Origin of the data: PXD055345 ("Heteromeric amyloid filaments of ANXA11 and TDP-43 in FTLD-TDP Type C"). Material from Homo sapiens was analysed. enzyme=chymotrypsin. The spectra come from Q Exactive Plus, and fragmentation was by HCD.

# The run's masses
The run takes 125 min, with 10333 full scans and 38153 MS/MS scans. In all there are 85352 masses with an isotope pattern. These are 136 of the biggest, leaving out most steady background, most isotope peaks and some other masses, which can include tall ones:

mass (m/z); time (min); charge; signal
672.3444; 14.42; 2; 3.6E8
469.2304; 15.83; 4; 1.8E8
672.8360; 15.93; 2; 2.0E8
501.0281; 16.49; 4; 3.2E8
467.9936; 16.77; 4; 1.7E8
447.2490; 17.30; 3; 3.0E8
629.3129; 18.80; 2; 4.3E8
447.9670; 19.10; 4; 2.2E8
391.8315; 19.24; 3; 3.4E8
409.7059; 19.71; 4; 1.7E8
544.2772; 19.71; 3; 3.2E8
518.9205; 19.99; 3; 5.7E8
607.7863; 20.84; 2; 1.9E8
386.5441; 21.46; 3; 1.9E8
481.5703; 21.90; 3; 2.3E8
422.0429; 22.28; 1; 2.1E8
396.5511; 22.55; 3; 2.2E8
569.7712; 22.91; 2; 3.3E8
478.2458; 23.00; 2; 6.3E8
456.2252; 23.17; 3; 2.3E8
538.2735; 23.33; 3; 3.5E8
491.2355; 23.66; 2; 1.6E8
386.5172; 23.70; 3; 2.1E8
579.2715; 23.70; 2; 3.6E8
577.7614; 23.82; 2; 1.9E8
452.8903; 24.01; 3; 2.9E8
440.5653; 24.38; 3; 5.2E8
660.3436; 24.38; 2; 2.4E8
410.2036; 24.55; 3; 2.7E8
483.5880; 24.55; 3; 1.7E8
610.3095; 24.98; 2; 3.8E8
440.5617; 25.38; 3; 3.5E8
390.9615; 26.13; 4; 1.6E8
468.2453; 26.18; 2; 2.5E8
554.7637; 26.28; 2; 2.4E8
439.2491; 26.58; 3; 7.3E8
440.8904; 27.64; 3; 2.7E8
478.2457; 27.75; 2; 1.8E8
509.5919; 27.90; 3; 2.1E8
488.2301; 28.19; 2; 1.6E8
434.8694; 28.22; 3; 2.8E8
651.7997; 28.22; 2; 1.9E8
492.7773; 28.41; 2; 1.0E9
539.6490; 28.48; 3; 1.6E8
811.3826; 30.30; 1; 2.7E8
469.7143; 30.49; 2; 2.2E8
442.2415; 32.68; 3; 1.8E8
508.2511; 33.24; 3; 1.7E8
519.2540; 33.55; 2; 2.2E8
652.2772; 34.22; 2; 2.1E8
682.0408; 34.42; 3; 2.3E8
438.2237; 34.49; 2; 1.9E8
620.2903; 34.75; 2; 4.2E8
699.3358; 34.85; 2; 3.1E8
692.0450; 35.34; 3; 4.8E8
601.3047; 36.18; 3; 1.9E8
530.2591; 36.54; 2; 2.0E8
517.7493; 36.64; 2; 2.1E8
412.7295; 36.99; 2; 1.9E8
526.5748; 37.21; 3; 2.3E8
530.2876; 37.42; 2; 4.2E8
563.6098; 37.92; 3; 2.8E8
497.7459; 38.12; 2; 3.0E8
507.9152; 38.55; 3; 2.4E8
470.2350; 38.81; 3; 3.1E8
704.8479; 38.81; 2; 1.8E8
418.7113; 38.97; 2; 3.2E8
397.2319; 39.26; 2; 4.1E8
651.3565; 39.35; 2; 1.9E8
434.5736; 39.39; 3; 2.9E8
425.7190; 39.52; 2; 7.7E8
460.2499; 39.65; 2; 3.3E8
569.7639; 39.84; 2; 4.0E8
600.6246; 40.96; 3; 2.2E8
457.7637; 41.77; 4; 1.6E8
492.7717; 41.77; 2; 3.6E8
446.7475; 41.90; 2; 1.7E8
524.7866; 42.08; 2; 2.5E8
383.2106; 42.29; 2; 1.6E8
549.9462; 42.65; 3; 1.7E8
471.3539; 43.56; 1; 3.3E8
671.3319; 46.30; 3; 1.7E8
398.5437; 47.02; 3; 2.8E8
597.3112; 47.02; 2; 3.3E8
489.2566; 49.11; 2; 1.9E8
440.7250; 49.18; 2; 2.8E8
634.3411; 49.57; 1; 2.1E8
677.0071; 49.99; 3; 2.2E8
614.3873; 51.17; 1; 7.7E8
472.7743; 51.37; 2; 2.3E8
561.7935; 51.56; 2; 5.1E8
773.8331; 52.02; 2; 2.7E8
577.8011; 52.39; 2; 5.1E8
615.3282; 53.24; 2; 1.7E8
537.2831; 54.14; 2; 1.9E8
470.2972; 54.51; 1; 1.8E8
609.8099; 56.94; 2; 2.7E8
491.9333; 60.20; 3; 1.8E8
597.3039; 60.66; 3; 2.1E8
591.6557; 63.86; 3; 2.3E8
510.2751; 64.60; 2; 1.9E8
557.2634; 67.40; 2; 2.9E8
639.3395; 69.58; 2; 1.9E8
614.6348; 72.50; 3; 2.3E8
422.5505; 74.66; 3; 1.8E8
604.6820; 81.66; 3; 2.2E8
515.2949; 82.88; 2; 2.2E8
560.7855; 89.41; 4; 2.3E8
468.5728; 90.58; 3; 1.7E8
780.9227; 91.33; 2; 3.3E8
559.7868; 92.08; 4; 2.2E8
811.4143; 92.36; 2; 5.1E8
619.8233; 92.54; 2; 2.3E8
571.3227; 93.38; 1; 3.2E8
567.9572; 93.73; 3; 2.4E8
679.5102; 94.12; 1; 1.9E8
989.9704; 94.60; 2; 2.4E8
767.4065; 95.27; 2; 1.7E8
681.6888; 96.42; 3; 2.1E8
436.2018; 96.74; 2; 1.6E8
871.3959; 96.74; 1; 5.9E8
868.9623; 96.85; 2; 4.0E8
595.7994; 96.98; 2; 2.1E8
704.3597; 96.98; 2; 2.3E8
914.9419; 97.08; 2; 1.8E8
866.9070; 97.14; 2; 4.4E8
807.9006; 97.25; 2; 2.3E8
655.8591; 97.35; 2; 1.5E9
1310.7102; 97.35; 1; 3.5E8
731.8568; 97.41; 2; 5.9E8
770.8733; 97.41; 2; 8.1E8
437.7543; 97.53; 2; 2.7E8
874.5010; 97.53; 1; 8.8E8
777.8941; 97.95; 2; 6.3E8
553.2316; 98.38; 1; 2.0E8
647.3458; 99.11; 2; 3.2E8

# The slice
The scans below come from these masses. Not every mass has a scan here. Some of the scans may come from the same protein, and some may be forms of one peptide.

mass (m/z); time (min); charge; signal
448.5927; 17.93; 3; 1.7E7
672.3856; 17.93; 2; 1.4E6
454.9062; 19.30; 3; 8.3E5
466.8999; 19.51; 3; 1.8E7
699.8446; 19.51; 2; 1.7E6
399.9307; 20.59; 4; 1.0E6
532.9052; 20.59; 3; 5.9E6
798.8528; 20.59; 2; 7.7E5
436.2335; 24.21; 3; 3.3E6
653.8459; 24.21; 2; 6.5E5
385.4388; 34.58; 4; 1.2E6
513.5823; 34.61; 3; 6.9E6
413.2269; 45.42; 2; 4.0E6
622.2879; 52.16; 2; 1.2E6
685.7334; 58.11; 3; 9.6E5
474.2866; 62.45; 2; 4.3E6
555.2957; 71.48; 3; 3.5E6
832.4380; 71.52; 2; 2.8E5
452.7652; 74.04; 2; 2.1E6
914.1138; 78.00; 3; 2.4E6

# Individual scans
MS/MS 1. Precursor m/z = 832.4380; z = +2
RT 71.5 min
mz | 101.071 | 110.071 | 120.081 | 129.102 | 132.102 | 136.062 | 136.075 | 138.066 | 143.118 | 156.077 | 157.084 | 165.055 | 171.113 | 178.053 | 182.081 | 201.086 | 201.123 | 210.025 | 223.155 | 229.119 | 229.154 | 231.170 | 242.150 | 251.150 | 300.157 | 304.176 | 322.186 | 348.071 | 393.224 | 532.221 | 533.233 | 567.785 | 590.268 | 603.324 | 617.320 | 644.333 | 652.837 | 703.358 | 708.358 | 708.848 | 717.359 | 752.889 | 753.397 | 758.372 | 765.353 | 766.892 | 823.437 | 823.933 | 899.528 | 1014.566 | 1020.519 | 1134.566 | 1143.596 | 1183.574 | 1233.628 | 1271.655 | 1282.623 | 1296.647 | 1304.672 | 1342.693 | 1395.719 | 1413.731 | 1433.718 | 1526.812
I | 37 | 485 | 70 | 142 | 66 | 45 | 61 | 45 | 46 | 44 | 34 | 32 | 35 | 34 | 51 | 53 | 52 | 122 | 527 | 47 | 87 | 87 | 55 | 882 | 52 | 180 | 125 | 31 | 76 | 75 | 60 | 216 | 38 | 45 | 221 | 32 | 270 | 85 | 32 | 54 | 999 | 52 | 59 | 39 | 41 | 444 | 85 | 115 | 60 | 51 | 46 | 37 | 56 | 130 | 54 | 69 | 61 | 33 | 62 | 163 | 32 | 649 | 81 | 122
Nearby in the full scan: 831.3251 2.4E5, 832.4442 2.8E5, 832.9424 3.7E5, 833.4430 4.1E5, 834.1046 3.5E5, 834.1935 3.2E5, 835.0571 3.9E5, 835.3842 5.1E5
First choice: HLAAQEDRVNVAEVL (prob. 99%)
Source protein: Ankyrin-3 (ANK3, Q12955)
Fragment ions: y1 at 132.10, y2 at 231.17, y8 at 899.53, y9 at 1014.57, y10 at 1143.60, y11 at 1271.66, y12 at 1342.69, y13 at 1413.73, y14 at 1526.81, b2 at 251.15, b3 at 322.19, b4 at 393.22, b7 at 765.35, b9 at 1020.52, b10 at 1134.57, b10^2+ at 567.79, b11 at 1233.63, b11^2+ at 617.32, b12 at 1304.67, b12^2+ at 652.84, b13 at 1433.72, b13^2+ at 717.36, b14^2+ at 766.89, y13-18 at 1395.72, b3-18 at 304.18, b13-18^2+ at 708.36, b13-17^2+ at 708.85, b14-17^2+ at 758.37, a2 at 223.16, p-18^2+ at 823.44, p-17^2+ at 823.93, internal VA-28 at 143.12, internal VA at 171.11, internal AE at 201.09, internal EV-28 at 201.12, internal EV at 229.12, internal VAE at 300.16, immonium Q at 101.07, immonium H at 110.07

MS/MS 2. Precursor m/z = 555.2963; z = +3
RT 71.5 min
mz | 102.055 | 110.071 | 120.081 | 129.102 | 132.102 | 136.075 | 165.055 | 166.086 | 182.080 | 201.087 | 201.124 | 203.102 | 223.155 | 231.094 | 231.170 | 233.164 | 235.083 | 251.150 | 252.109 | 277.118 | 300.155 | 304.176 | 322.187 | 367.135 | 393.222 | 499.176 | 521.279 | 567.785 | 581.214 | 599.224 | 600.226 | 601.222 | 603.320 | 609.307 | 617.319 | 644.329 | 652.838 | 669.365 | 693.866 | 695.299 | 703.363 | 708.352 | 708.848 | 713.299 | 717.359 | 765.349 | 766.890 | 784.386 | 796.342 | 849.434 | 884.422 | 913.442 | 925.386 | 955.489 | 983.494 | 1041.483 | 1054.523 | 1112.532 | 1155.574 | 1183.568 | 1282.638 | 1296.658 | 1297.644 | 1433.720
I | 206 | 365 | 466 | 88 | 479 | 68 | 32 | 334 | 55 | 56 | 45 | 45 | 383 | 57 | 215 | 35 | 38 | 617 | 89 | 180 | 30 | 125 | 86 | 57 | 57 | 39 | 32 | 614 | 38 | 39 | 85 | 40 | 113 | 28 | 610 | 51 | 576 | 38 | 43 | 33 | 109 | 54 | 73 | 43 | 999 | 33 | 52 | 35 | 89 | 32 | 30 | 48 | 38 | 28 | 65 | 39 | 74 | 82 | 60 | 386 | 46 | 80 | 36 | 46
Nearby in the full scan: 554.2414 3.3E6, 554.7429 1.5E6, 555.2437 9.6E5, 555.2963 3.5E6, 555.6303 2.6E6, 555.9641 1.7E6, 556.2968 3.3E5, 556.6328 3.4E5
Same neutral mass as scan 1, at another charge and at about the same time. Recurring here: scan 1's b10^2+, b11^2+, b12^2+, b13, b13^2+, b14^2+, y1 and y2.
First choice: HLAAQEDRVNVAEVL (prob. 99%)
Source protein: Ankyrin-3 (ANK3, Q12955)
Fragment ions: y1 at 132.10, y2 at 231.17, b2 at 251.15, b3 at 322.19, b4 at 393.22, b5 at 521.28, b7 at 765.35, b10^2+ at 567.79, b11^2+ at 617.32, b12^2+ at 652.84, b13 at 1433.72, b13^2+ at 717.36, b14^2+ at 766.89, b3-18 at 304.18, b12-17^2+ at 644.33, b13-18^2+ at 708.35, b13-17^2+ at 708.85, a2 at 223.16, internal AE at 201.09, internal VAE at 300.16, immonium E at 102.06, immonium H at 110.07

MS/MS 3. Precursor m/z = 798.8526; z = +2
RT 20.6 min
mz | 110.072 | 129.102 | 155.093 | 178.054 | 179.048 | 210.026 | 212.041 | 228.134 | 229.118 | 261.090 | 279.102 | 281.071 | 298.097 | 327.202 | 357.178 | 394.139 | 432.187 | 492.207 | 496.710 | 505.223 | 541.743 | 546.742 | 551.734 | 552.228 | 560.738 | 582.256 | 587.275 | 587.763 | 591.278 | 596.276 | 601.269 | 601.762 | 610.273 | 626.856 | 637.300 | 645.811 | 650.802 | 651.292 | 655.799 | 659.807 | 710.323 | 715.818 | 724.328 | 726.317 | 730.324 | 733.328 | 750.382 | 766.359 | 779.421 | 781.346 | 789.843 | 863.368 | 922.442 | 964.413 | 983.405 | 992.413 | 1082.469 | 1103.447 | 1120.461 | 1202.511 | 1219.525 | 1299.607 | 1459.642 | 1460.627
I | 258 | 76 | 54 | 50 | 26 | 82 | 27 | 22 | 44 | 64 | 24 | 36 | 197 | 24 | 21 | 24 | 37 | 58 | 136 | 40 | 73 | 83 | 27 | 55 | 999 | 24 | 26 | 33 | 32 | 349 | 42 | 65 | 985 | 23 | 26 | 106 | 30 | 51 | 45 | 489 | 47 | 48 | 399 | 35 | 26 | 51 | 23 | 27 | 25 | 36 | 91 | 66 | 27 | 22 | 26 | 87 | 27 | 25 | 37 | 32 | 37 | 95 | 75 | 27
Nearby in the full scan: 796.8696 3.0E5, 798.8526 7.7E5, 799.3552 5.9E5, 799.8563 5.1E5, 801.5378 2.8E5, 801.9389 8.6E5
First choice: HC[Carbamidomethyl]GARSGHEQVVEM (prob. 99%)
Source protein: Ankyrin-3 (ANK3, Q12955)
Fragment ions: y2 at 279.10, y12 at 1299.61, y13 at 1459.64, y13^2+ at 730.32, b2 at 298.10, b5 at 582.26, b7 at 726.32, b8 at 863.37, b8^2+ at 432.19, b9 at 992.41, b9^2+ at 496.71, b10 at 1120.46, b10^2+ at 560.74, b11^2+ at 610.27, b12^2+ at 659.81, b13^2+ at 724.33, y2-18 at 261.09, b10-17 at 1103.45, b10-18^2+ at 551.73, b10-17^2+ at 552.23, b11-17 at 1202.51, b11-18^2+ at 601.27, b11-17^2+ at 601.76, b12-18^2+ at 650.80, b12-17^2+ at 651.29, b13-17^2+ at 715.82, a9 at 964.41, p-18^2+ at 789.84, internal QV at 228.13, internal VE at 229.12, internal QVV at 327.20, internal EQV at 357.18, immonium H at 110.07

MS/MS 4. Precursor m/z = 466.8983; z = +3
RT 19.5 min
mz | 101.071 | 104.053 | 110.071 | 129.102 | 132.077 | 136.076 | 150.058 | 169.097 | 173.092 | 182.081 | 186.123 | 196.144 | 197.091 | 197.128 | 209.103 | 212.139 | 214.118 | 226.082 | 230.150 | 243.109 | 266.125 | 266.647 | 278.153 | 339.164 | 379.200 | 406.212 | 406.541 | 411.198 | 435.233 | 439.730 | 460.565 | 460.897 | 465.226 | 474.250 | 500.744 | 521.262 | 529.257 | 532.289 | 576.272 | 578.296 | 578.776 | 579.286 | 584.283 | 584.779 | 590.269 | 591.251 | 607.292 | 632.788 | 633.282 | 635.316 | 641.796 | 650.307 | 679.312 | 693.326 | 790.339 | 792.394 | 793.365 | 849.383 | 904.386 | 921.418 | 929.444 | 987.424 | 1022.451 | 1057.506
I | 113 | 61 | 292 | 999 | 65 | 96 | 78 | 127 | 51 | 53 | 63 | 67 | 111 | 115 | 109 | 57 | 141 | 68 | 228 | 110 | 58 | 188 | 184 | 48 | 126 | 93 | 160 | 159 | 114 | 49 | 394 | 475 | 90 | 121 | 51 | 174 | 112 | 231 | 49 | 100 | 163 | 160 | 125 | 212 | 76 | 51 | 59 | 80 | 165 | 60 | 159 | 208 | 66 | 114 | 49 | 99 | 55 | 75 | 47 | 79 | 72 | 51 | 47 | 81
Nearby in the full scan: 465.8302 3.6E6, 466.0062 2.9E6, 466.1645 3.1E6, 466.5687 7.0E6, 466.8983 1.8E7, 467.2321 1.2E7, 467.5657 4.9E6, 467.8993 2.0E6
First choice: VNQGAHVDAQTKM (prob. 99%)
Source protein: Ankyrin-3 (ANK3, Q12955)
Fragment ions: y1 at 150.06, y2 at 278.15, y3 at 379.20, y5 at 578.30, y6 at 693.33, y7 at 792.39, y8 at 929.44, y8^2+ at 465.23, y9^2+ at 500.74, y10 at 1057.51, y10^2+ at 529.26, y12^2+ at 650.31, b2 at 214.12, b6 at 607.29, b8^2+ at 411.20, y11-18^2+ at 584.28, y11-17^2+ at 584.78, y12-17^2+ at 641.80, b2-17 at 197.09, b6-17 at 590.27, a2 at 186.12, p-18^3+ at 460.90, internal GAH at 266.13, immonium Q at 101.07, immonium M at 104.05, immonium H at 110.07

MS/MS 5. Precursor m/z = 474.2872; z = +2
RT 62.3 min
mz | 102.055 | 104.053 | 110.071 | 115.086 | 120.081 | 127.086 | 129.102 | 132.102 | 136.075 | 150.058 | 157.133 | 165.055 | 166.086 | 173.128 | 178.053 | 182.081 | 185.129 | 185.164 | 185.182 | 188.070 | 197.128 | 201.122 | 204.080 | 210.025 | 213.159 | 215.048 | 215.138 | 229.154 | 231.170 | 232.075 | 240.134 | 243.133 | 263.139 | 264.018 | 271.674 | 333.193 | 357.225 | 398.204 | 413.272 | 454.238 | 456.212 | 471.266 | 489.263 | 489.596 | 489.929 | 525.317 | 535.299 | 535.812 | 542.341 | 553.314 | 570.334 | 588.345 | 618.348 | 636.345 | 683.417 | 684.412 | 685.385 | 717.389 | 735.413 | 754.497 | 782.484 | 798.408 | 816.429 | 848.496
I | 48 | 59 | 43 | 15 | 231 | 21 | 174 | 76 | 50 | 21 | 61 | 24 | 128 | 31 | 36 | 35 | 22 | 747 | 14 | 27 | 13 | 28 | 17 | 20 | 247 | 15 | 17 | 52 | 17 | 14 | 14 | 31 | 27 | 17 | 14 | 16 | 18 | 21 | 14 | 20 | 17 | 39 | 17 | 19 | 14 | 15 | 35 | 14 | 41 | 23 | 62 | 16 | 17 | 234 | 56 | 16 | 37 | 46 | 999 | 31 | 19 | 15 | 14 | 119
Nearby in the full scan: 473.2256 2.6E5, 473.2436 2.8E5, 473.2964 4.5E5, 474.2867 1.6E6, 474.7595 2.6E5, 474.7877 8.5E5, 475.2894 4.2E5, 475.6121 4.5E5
First choice: VIVTRNVF (prob. 99%)
Source protein: Phosphatidylinositol 5-phosphate 4-kinase type-2 alpha (PIP4K2A, P48426)
Fragment ions: y1 at 166.09, y4 at 535.30, y5 at 636.35, y6 at 735.41, y7 at 848.50, b2 at 213.16, b4 at 413.27, b6 at 683.42, b7 at 782.48, a2 at 185.16, internal VT-28 at 173.13, internal VT at 201.12, internal VTR at 357.23, internal VTRN at 471.27, immonium F at 120.08

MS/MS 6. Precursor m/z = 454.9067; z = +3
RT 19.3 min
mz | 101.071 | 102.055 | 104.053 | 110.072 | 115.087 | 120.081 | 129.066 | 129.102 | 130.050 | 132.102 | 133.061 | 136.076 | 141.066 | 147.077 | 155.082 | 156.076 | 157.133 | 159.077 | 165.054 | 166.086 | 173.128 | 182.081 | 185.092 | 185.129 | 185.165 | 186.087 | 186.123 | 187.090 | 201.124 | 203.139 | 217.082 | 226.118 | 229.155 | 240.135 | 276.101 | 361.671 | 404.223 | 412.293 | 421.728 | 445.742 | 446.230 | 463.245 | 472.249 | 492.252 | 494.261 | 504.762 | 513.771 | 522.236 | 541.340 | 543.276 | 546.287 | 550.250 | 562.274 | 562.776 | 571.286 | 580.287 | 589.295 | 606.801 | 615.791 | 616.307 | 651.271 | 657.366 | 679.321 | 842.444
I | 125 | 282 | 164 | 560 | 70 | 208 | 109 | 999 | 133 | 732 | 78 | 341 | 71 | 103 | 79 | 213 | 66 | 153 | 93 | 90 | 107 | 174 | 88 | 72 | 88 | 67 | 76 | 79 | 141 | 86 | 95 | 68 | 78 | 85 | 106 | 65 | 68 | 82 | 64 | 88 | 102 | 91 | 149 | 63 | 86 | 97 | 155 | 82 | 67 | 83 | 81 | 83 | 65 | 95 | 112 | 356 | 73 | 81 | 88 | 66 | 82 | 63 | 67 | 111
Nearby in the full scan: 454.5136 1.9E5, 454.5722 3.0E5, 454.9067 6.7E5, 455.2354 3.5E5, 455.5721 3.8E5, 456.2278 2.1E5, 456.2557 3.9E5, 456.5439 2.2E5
First choice: VTRDGKNATTDAL at M+1 (prob. 99%)
Source protein: Ankyrin-3 (ANK3, Q12955)
Fragment ions: y1 at 132.10, y2 at 203.14, b2 at 201.12, b4 at 472.25, b6 at 657.37, b8 at 842.44, b8^2+ at 421.73, b11^2+ at 580.29, y2-18 at 185.13, b9-18^2+ at 463.25, b10-18^2+ at 513.77, b11-18^2+ at 571.29, b12-18^2+ at 606.80, a2 at 173.13

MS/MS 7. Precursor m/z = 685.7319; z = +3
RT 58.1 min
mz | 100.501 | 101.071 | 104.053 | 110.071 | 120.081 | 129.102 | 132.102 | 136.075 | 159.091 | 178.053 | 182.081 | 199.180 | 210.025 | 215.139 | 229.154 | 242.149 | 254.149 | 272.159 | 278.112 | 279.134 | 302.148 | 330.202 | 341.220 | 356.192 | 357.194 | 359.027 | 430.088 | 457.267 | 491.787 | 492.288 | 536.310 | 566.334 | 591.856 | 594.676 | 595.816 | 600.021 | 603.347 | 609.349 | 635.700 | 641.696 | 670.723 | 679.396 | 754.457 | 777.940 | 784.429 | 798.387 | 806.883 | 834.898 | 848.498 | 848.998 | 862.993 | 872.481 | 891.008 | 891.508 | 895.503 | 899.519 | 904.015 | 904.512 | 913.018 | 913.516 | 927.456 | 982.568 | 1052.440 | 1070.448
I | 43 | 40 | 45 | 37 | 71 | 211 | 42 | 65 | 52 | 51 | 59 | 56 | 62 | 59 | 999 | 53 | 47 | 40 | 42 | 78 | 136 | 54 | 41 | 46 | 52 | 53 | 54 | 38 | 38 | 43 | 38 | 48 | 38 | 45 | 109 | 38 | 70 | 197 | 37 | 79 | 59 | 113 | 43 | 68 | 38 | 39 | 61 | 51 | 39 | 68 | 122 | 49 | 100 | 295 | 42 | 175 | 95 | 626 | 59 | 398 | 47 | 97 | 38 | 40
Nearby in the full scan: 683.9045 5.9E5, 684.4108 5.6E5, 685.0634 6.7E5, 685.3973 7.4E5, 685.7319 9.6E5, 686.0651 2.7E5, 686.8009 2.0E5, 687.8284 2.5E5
First choice: LLDRGAKIDAKTRDGLTPL at M+2 (prob. 90%)
Source protein: Ankyrin-3 (ANK3, Q12955)
Fragment ions: y1 at 132.10, y2 at 229.15, y3 at 330.20, y8 at 872.48, y10^2+ at 536.31, b7 at 754.46, b9 at 982.57, b9^2+ at 491.79, b17^2+ at 913.02, b17-18^2+ at 904.02, b17-17^2+ at 904.51, a2 at 199.18, internal GLT-18 at 254.15, internal GLT at 272.16, b9^2+ 13C at 492.29, b17^2+ 13C at 913.52

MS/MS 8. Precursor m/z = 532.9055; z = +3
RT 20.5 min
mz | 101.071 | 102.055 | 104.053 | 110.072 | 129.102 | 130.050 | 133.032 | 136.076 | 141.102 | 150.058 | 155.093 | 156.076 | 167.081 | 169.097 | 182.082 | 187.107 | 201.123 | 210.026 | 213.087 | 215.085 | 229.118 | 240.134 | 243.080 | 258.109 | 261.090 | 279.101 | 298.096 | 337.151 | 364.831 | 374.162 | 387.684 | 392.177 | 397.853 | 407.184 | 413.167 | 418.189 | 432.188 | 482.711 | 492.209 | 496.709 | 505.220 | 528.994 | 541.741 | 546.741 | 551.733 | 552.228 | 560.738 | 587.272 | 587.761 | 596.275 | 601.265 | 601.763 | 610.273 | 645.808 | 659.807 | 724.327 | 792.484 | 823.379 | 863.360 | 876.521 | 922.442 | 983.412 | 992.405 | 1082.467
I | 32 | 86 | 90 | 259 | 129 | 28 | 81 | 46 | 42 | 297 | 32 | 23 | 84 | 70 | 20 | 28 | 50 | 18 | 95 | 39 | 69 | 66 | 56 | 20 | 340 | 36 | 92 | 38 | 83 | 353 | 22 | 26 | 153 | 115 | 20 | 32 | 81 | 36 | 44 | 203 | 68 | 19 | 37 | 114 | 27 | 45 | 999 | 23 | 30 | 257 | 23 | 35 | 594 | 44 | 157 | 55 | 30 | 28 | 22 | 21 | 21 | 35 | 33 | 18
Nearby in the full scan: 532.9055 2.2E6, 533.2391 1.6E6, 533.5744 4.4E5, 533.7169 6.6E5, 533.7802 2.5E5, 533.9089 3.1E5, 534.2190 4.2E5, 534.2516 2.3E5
Same neutral mass as scan 3, in a different charge state and at about the same time. The peaks in common include that scan's b8^2+, b9, b9^2+, b10^2+, b11^2+, b12^2+, b13^2+ and y2.
First choice: HC[Carbamidomethyl]GARSGHEQVVEM (prob. 99%)
Source protein: Ankyrin-3 (ANK3, Q12955)
Fragment ions: y1 at 150.06, y2 at 279.10, b2 at 298.10, b8 at 863.36, b8^2+ at 432.19, b9 at 992.41, b9^2+ at 496.71, b10^2+ at 560.74, b11^2+ at 610.27, b12^2+ at 659.81, b13^2+ at 724.33, y2-18 at 261.09, b10-18^2+ at 551.73, b10-17^2+ at 552.23, b11-18^2+ at 601.27, b11-17^2+ at 601.76, internal VE-28 at 201.12, internal VE at 229.12, internal EQ at 258.11, immonium Q at 101.07, immonium E at 102.06, immonium M at 104.05, immonium H at 110.07

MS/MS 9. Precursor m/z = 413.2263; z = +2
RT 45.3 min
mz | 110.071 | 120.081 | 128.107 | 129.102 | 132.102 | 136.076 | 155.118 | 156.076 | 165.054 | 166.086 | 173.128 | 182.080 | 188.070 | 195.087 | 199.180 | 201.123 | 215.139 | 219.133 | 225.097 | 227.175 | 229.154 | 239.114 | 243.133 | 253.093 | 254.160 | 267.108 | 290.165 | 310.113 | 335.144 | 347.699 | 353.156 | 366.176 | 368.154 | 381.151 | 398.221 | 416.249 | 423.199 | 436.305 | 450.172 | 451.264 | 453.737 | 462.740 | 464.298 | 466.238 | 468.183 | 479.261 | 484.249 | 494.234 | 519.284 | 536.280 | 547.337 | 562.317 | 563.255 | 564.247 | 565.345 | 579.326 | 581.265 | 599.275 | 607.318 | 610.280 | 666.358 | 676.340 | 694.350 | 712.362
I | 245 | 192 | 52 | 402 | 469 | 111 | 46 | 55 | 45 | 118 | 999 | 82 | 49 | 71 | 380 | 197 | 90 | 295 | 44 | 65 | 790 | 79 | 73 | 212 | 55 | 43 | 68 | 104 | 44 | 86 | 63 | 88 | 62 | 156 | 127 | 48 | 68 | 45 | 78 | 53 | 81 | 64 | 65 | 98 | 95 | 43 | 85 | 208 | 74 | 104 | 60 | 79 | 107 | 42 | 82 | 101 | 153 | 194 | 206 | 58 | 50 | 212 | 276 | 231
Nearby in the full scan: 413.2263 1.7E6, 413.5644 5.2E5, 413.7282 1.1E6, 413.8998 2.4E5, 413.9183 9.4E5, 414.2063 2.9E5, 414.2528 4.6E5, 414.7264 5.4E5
First choice: LLDHGASL (prob. 99%)
Source protein: Ankyrin-3 (ANK3, Q12955)
Fragment ions: y1 at 132.10, y2 at 219.13, y5 at 484.25, y6 at 599.28, y7 at 712.36, b2 at 227.18, b4 at 479.26, b5 at 536.28, b6 at 607.32, b7 at 694.35, y2-18 at 201.12, y5-18 at 466.24, y6-18 at 581.27, b7-18 at 676.34, a2 at 199.18, a4 at 451.26, a6 at 579.33, a7 at 666.36, internal DHG at 310.11, internal HGAS at 353.16, internal LDH at 366.18, internal DHGA at 381.15, internal LDHG at 423.20, immonium H at 110.07

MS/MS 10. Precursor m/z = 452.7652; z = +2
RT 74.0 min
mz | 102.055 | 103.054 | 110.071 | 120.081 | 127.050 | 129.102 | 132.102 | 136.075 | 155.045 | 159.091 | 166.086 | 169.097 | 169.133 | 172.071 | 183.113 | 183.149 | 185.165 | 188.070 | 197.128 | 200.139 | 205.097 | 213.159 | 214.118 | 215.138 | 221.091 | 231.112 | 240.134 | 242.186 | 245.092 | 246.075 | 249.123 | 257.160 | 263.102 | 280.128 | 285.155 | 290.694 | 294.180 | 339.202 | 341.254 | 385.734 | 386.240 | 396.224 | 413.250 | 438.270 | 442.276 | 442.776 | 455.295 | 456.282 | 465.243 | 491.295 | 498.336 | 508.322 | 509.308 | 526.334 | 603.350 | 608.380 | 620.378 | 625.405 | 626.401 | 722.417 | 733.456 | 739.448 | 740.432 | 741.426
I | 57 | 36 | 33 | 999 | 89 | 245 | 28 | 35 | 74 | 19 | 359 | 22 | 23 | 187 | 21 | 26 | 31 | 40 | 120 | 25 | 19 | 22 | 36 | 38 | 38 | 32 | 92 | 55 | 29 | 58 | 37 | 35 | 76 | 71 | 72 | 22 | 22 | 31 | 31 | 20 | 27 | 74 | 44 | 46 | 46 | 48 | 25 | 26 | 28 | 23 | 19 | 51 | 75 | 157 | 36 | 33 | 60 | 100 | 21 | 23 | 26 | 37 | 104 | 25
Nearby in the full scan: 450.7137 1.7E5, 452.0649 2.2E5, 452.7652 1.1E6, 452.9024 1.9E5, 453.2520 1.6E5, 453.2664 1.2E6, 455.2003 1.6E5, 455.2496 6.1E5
First choice: GNIKIVNF (prob. 99%)
Source protein: Ankyrin-3 (ANK3, Q12955)
Fragment ions: y1 at 166.09, y2 at 280.13, y5 at 620.38, y6 at 733.46, b2 at 172.07, b3 at 285.16, b4 at 413.25, b5 at 526.33, b6 at 625.41, b7 at 739.45, y2-17 at 263.10, y5-17 at 603.35, b2-17 at 155.05, b4-17 at 396.22, b5-18 at 508.32, b5-17 at 509.31, b6-17 at 608.38, b7-17 at 722.42, a3 at 257.16, a5 at 498.34, internal IV-28 at 185.17, internal IV at 213.16, internal VN at 214.12, internal IK at 242.19, internal KIV at 341.25, internal KIVN at 455.30, immonium F at 120.08

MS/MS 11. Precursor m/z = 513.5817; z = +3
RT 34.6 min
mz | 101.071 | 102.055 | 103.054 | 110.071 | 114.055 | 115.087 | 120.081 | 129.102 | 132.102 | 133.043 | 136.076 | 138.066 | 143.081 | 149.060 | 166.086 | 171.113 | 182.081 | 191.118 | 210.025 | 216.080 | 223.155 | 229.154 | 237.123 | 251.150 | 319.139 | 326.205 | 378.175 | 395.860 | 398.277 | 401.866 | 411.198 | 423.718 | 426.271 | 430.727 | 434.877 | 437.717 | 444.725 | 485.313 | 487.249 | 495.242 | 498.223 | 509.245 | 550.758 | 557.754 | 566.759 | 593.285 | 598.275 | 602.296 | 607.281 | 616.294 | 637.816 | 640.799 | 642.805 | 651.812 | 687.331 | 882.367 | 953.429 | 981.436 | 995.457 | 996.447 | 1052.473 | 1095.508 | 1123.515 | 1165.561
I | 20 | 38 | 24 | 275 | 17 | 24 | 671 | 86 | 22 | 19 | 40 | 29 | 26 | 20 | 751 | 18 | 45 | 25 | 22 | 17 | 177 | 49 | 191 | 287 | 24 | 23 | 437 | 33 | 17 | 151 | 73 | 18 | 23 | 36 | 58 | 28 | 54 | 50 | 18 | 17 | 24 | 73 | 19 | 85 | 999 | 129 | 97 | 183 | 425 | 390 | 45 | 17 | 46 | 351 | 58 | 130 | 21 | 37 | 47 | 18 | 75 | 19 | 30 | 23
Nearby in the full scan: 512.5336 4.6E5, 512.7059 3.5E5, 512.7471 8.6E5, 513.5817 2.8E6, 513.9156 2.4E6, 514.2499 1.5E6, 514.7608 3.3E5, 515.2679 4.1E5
First choice: HLSAREGHEDVAAF (prob. 99%)
Source protein: Ankyrin-3 (ANK3, Q12955)
Fragment ions: y1 at 166.09, y2 at 237.12, b2 at 251.15, b8^2+ at 444.73, b9^2+ at 509.25, b10^2+ at 566.76, b11^2+ at 616.29, b12^2+ at 651.81, b13^2+ at 687.33, b10-18^2+ at 557.75, b12-18^2+ at 642.81, a2 at 223.16, internal AA-28 at 115.09, internal AA at 143.08, internal VA at 171.11, immonium E at 102.06, immonium H at 110.07, immonium F at 120.08

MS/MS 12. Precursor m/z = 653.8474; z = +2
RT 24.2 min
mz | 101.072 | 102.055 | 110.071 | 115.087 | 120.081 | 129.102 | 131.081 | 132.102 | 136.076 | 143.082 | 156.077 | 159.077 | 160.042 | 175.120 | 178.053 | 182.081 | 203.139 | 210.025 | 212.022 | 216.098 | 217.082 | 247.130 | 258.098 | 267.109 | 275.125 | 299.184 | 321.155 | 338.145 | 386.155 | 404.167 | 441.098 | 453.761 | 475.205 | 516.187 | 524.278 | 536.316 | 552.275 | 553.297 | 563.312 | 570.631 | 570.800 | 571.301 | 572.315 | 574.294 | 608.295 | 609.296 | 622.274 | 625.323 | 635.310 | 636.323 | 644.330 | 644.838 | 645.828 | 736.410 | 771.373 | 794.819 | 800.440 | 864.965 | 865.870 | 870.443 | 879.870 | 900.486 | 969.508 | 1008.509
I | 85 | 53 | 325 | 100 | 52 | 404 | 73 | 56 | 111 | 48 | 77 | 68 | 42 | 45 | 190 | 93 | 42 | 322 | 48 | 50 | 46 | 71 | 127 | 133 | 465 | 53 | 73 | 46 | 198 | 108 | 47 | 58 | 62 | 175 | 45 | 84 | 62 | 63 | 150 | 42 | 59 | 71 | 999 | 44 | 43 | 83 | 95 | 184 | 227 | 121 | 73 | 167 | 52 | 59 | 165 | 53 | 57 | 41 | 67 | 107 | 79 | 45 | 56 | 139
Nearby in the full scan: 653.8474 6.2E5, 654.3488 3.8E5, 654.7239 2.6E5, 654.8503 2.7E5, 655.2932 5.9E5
First choice: AARSGQAEVVRY (prob. 99%)
Source protein: Ankyrin-3 (ANK3, Q12955)
Fragment ions: y1 at 182.08, y4 at 536.32, y6 at 736.41, y9 at 1008.51, b2 at 143.08, b3 at 299.18, b6 at 571.30, b8 at 771.37, b9 at 870.44, b10 at 969.51, b11^2+ at 563.31, y2-17 at 321.16, y10-17^2+ at 574.29, a2 at 115.09, p-18^2+ at 644.84, immonium Q at 101.07, immonium E at 102.06, immonium Y at 136.08

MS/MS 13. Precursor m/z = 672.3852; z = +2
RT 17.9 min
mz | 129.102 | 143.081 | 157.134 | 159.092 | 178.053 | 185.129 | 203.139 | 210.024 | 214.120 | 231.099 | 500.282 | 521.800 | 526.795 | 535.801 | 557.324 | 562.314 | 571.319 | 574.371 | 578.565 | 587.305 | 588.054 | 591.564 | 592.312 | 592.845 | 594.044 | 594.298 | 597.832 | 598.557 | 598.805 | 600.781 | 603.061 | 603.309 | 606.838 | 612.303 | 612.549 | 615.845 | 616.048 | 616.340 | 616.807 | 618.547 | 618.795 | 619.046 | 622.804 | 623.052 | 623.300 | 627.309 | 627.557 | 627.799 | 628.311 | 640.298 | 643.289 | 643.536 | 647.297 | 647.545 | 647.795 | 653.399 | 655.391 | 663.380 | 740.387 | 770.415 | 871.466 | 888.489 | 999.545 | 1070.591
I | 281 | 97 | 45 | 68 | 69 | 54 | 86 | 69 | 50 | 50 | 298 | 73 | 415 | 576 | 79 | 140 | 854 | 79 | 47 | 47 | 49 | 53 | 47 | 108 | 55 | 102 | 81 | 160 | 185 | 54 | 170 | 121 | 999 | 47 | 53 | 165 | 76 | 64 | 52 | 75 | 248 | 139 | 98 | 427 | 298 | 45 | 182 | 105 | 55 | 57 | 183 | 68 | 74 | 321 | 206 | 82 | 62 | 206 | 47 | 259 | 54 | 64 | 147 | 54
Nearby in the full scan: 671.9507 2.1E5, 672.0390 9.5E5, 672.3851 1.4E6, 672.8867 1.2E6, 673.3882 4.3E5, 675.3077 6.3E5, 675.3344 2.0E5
First choice: IAARKDDTKAAAL (prob. 99%)
Source protein: Ankyrin-3 (ANK3, Q12955)
Fragment ions: y2 at 203.14, y12^2+ at 615.85, b2 at 185.13, b6 at 655.39, b7 at 770.42, b8 at 871.47, b9 at 999.55, b9^2+ at 500.28, b10 at 1070.59, b10^2+ at 535.80, b11^2+ at 571.32, b12^2+ at 606.84, y6-17 at 557.32, b10-18^2+ at 526.80, b11-18^2+ at 562.31, b12-18^2+ at 597.83, a2 at 157.13, p-18^2+ at 663.38, internal AA at 143.08, internal AAA at 214.12

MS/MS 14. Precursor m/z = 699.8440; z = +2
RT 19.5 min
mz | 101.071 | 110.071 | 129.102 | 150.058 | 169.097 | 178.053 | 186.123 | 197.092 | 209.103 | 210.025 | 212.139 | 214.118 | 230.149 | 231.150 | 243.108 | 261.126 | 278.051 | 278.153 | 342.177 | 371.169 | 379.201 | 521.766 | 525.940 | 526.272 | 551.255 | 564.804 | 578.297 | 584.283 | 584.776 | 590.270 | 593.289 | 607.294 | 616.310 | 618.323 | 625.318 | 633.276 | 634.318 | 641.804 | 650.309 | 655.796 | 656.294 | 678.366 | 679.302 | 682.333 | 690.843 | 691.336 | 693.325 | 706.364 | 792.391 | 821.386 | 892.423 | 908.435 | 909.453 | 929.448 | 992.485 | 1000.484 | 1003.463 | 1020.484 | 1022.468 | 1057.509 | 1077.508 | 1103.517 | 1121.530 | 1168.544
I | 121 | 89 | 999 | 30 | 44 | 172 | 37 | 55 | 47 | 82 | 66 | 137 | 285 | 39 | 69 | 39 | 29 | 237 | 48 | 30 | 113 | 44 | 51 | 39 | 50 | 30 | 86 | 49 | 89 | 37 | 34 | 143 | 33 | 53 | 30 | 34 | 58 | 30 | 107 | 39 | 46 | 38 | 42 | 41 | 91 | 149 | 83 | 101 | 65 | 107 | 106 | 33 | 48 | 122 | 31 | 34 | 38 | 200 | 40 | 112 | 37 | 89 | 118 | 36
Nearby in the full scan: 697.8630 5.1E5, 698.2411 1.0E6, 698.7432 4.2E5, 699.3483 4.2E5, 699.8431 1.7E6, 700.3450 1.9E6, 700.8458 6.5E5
The same neutral mass as scan 4, at another charge and at about the same time. Shared peaks include that scan's y2, y3, y5, y6, y7, y8, y10 and y12^2+.
First choice: VNQGAHVDAQTKM (prob. 99%)
Source protein: Ankyrin-3 (ANK3, Q12955)
Fragment ions: y1 at 150.06, y2 at 278.15, y3 at 379.20, y5 at 578.30, y6 at 693.33, y7 at 792.39, y8 at 929.45, y9 at 1000.48, y10 at 1057.51, y11^2+ at 593.29, y12^2+ at 650.31, b2 at 214.12, b3 at 342.18, b6 at 607.29, b7 at 706.36, b8 at 821.39, b9 at 892.42, b10 at 1020.48, b11 at 1121.53, b12^2+ at 625.32, y2-17 at 261.13, y11-17 at 1168.54, y11-18^2+ at 584.28, y11-17^2+ at 584.78, b2-17 at 197.09, b6-17 at 590.27, b10-17 at 1003.46, b11-18 at 1103.52, b12-18^2+ at 616.31, a2 at 186.12, a7 at 678.37, a10 at 992.49, p-18^2+ at 690.84, p-17^2+ at 691.34, internal AH at 209.10, internal TK-18 at 212.14, internal TK at 230.15, internal NQ at 243.11, internal NQGA at 371.17, immonium Q at 101.07, immonium H at 110.07

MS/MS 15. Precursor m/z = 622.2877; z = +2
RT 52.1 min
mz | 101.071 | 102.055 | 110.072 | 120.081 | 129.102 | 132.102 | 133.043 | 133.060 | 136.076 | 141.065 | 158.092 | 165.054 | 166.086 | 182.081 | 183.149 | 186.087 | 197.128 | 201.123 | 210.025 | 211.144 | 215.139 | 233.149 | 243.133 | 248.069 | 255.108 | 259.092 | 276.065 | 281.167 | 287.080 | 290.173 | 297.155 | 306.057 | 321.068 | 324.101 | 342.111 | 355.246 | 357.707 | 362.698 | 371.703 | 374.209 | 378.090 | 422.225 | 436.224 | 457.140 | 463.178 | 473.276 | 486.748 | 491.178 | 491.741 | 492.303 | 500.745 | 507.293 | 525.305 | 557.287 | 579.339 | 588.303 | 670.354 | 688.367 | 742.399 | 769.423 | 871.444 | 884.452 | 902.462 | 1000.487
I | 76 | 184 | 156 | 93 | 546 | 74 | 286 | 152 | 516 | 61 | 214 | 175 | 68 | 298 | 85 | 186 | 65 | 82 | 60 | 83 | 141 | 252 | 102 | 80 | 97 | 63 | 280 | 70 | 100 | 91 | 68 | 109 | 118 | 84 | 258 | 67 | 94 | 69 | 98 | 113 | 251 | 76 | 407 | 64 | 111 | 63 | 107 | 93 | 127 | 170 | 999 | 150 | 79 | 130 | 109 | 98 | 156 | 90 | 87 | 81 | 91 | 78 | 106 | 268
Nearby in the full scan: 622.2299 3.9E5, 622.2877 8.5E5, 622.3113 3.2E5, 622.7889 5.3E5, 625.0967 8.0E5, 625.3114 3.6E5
First choice: EGKPIYVDC[Carbamidomethyl]Y (prob. 99%)
Source protein: Ankyrin-3 (ANK3, Q12955)
Fragment ions: y1 at 182.08, y2 at 342.11, y3 at 457.14, b5 at 525.31, b6 at 688.37, b8 at 902.46, y2-18 at 324.10, b3-18 at 297.16, b5-18 at 507.29, b6-18 at 670.35, b7-18 at 769.42, b8-18 at 884.45, a1 at 102.06, internal PIY at 374.21, internal PIYV at 473.28, internal PIYVD at 588.30, immonium C(cam) at 133.04, immonium Y at 136.08

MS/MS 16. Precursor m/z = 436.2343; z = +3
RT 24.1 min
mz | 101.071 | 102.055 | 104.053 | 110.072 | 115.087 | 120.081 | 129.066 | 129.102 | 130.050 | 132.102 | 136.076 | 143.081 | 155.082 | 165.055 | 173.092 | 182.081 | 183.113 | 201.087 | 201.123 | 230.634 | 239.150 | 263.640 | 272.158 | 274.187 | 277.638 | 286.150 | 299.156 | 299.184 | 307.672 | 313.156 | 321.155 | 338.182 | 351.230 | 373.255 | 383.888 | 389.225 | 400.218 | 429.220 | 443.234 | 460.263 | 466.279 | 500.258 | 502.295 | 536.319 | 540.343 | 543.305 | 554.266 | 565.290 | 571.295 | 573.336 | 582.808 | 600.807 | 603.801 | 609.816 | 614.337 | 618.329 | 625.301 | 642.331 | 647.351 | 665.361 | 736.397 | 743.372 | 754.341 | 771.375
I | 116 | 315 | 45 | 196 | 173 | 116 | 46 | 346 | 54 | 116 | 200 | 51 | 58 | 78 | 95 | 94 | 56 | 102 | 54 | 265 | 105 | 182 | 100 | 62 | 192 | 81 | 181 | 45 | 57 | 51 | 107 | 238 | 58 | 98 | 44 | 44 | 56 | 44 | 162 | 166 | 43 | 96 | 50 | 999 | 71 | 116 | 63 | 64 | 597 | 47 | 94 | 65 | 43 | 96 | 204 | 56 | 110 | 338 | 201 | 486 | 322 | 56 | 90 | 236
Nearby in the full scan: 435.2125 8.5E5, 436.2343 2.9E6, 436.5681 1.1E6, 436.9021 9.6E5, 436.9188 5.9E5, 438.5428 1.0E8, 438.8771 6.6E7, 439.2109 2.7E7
The same neutral mass as scan 12, in a different charge state and at about the same time. Recurring here: scan 12's b2, b3, b6, b8, y1, y4 and y6.
First choice: AARSGQAEVVRY (prob. 99%)
Source protein: Ankyrin-3 (ANK3, Q12955)
Fragment ions: y1 at 182.08, y2 at 338.18, y4 at 536.32, y5 at 665.36, y6 at 736.40, y10^2+ at 582.81, y11^2+ at 618.33, b2 at 143.08, b3 at 299.18, b5 at 443.23, b6 at 571.30, b6^2+ at 286.15, b7 at 642.33, b8 at 771.38, y2-17 at 321.16, y5-18 at 647.35, y11-17^2+ at 609.82, b6-17 at 554.27, b6-17^2+ at 277.64, b7-17 at 625.30, b7-17^2+ at 313.16, b8-17 at 754.34, a2 at 115.09, a7 at 614.34, internal AE-28 at 173.09, internal AE at 201.09, internal RSGQ at 429.22, immonium Q at 101.07, immonium E at 102.06, immonium Y at 136.08

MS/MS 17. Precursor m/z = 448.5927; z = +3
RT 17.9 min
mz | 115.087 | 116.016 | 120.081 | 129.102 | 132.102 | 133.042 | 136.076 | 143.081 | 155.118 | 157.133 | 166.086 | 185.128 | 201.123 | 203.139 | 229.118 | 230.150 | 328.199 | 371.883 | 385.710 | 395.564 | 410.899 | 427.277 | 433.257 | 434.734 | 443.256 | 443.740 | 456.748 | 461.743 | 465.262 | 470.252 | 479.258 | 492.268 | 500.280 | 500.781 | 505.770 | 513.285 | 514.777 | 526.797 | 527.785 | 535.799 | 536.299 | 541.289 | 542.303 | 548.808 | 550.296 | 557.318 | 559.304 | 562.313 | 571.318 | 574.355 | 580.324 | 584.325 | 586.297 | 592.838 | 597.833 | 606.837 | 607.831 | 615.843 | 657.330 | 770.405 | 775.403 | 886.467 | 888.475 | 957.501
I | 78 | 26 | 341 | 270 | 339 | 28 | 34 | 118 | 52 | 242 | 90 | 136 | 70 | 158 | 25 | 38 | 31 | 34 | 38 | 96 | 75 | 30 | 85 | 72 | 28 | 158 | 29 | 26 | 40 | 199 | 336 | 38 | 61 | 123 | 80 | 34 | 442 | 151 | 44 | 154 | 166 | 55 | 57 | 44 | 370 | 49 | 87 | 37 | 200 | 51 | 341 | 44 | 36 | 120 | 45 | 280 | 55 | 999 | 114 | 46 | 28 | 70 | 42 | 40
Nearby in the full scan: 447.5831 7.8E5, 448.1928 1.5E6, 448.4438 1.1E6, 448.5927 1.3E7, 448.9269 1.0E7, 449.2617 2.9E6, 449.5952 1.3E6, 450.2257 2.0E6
First choice: AARKDDTKAAALL (prob. 55%); else IAARKDDTKAAAL (prob. 35%)
The fragments do not clearly separate these candidates.
Fragment ions (top candidate): y1 at 132.10, b2 at 143.08, b4 at 427.28, b5 at 542.30, b6 at 657.33, b8 at 886.47, b8^2+ at 443.74, b9 at 957.50, b9^2+ at 479.26, b10^2+ at 514.78, b11^2+ at 550.30, b12^2+ at 606.84, y11-17^2+ at 592.84, b8-18^2+ at 434.73, b9-18^2+ at 470.25, b10-18^2+ at 505.77, b11-18^2+ at 541.29, b12-18^2+ at 597.83, a2 at 115.09

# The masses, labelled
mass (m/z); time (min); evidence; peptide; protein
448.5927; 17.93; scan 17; AARKDDTKAAALL (uncertain); -
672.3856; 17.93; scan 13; IAARKDDTKAAAL; ANK3
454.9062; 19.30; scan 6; VTRDGKNATTDAL at M+1; ANK3
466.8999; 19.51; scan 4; VNQGAHVDAQTKM; ANK3
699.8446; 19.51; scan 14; VNQGAHVDAQTKM; ANK3
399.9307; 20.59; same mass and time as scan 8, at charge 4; HC[Carbamidomethyl]GARSGHEQVVEM; ANK3
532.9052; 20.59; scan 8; HC[Carbamidomethyl]GARSGHEQVVEM; ANK3
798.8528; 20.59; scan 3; HC[Carbamidomethyl]GARSGHEQVVEM; ANK3
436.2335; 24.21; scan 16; AARSGQAEVVRY; ANK3
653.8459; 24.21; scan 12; AARSGQAEVVRY; ANK3
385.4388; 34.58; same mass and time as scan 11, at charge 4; HLSAREGHEDVAAF; ANK3
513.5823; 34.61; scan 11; HLSAREGHEDVAAF; ANK3
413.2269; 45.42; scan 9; LLDHGASL; ANK3
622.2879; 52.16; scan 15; EGKPIYVDC[Carbamidomethyl]Y; ANK3
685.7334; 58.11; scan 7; LLDRGAKIDAKTRDGLTPL at M+2; ANK3
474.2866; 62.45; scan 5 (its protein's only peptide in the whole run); VIVTRNVF; PIP4K2A (rests on one peptide)
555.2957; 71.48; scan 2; HLAAQEDRVNVAEVL; ANK3
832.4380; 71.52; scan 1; HLAAQEDRVNVAEVL; ANK3
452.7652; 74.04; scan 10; GNIKIVNF; ANK3
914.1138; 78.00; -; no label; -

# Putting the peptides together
- Scans 1, 2, 3, 4, 6, 7, 8, 9, 10, 11, 12, 13, 14, 15 and 16: 11 peptides of Ankyrin-3 (ANK3, Q12955). These scans cover residues 208-220, 287-319, 473-484, 537-558, 702-729, 741-748, 1361-1370 and 4142-4154 of its 4377 residues.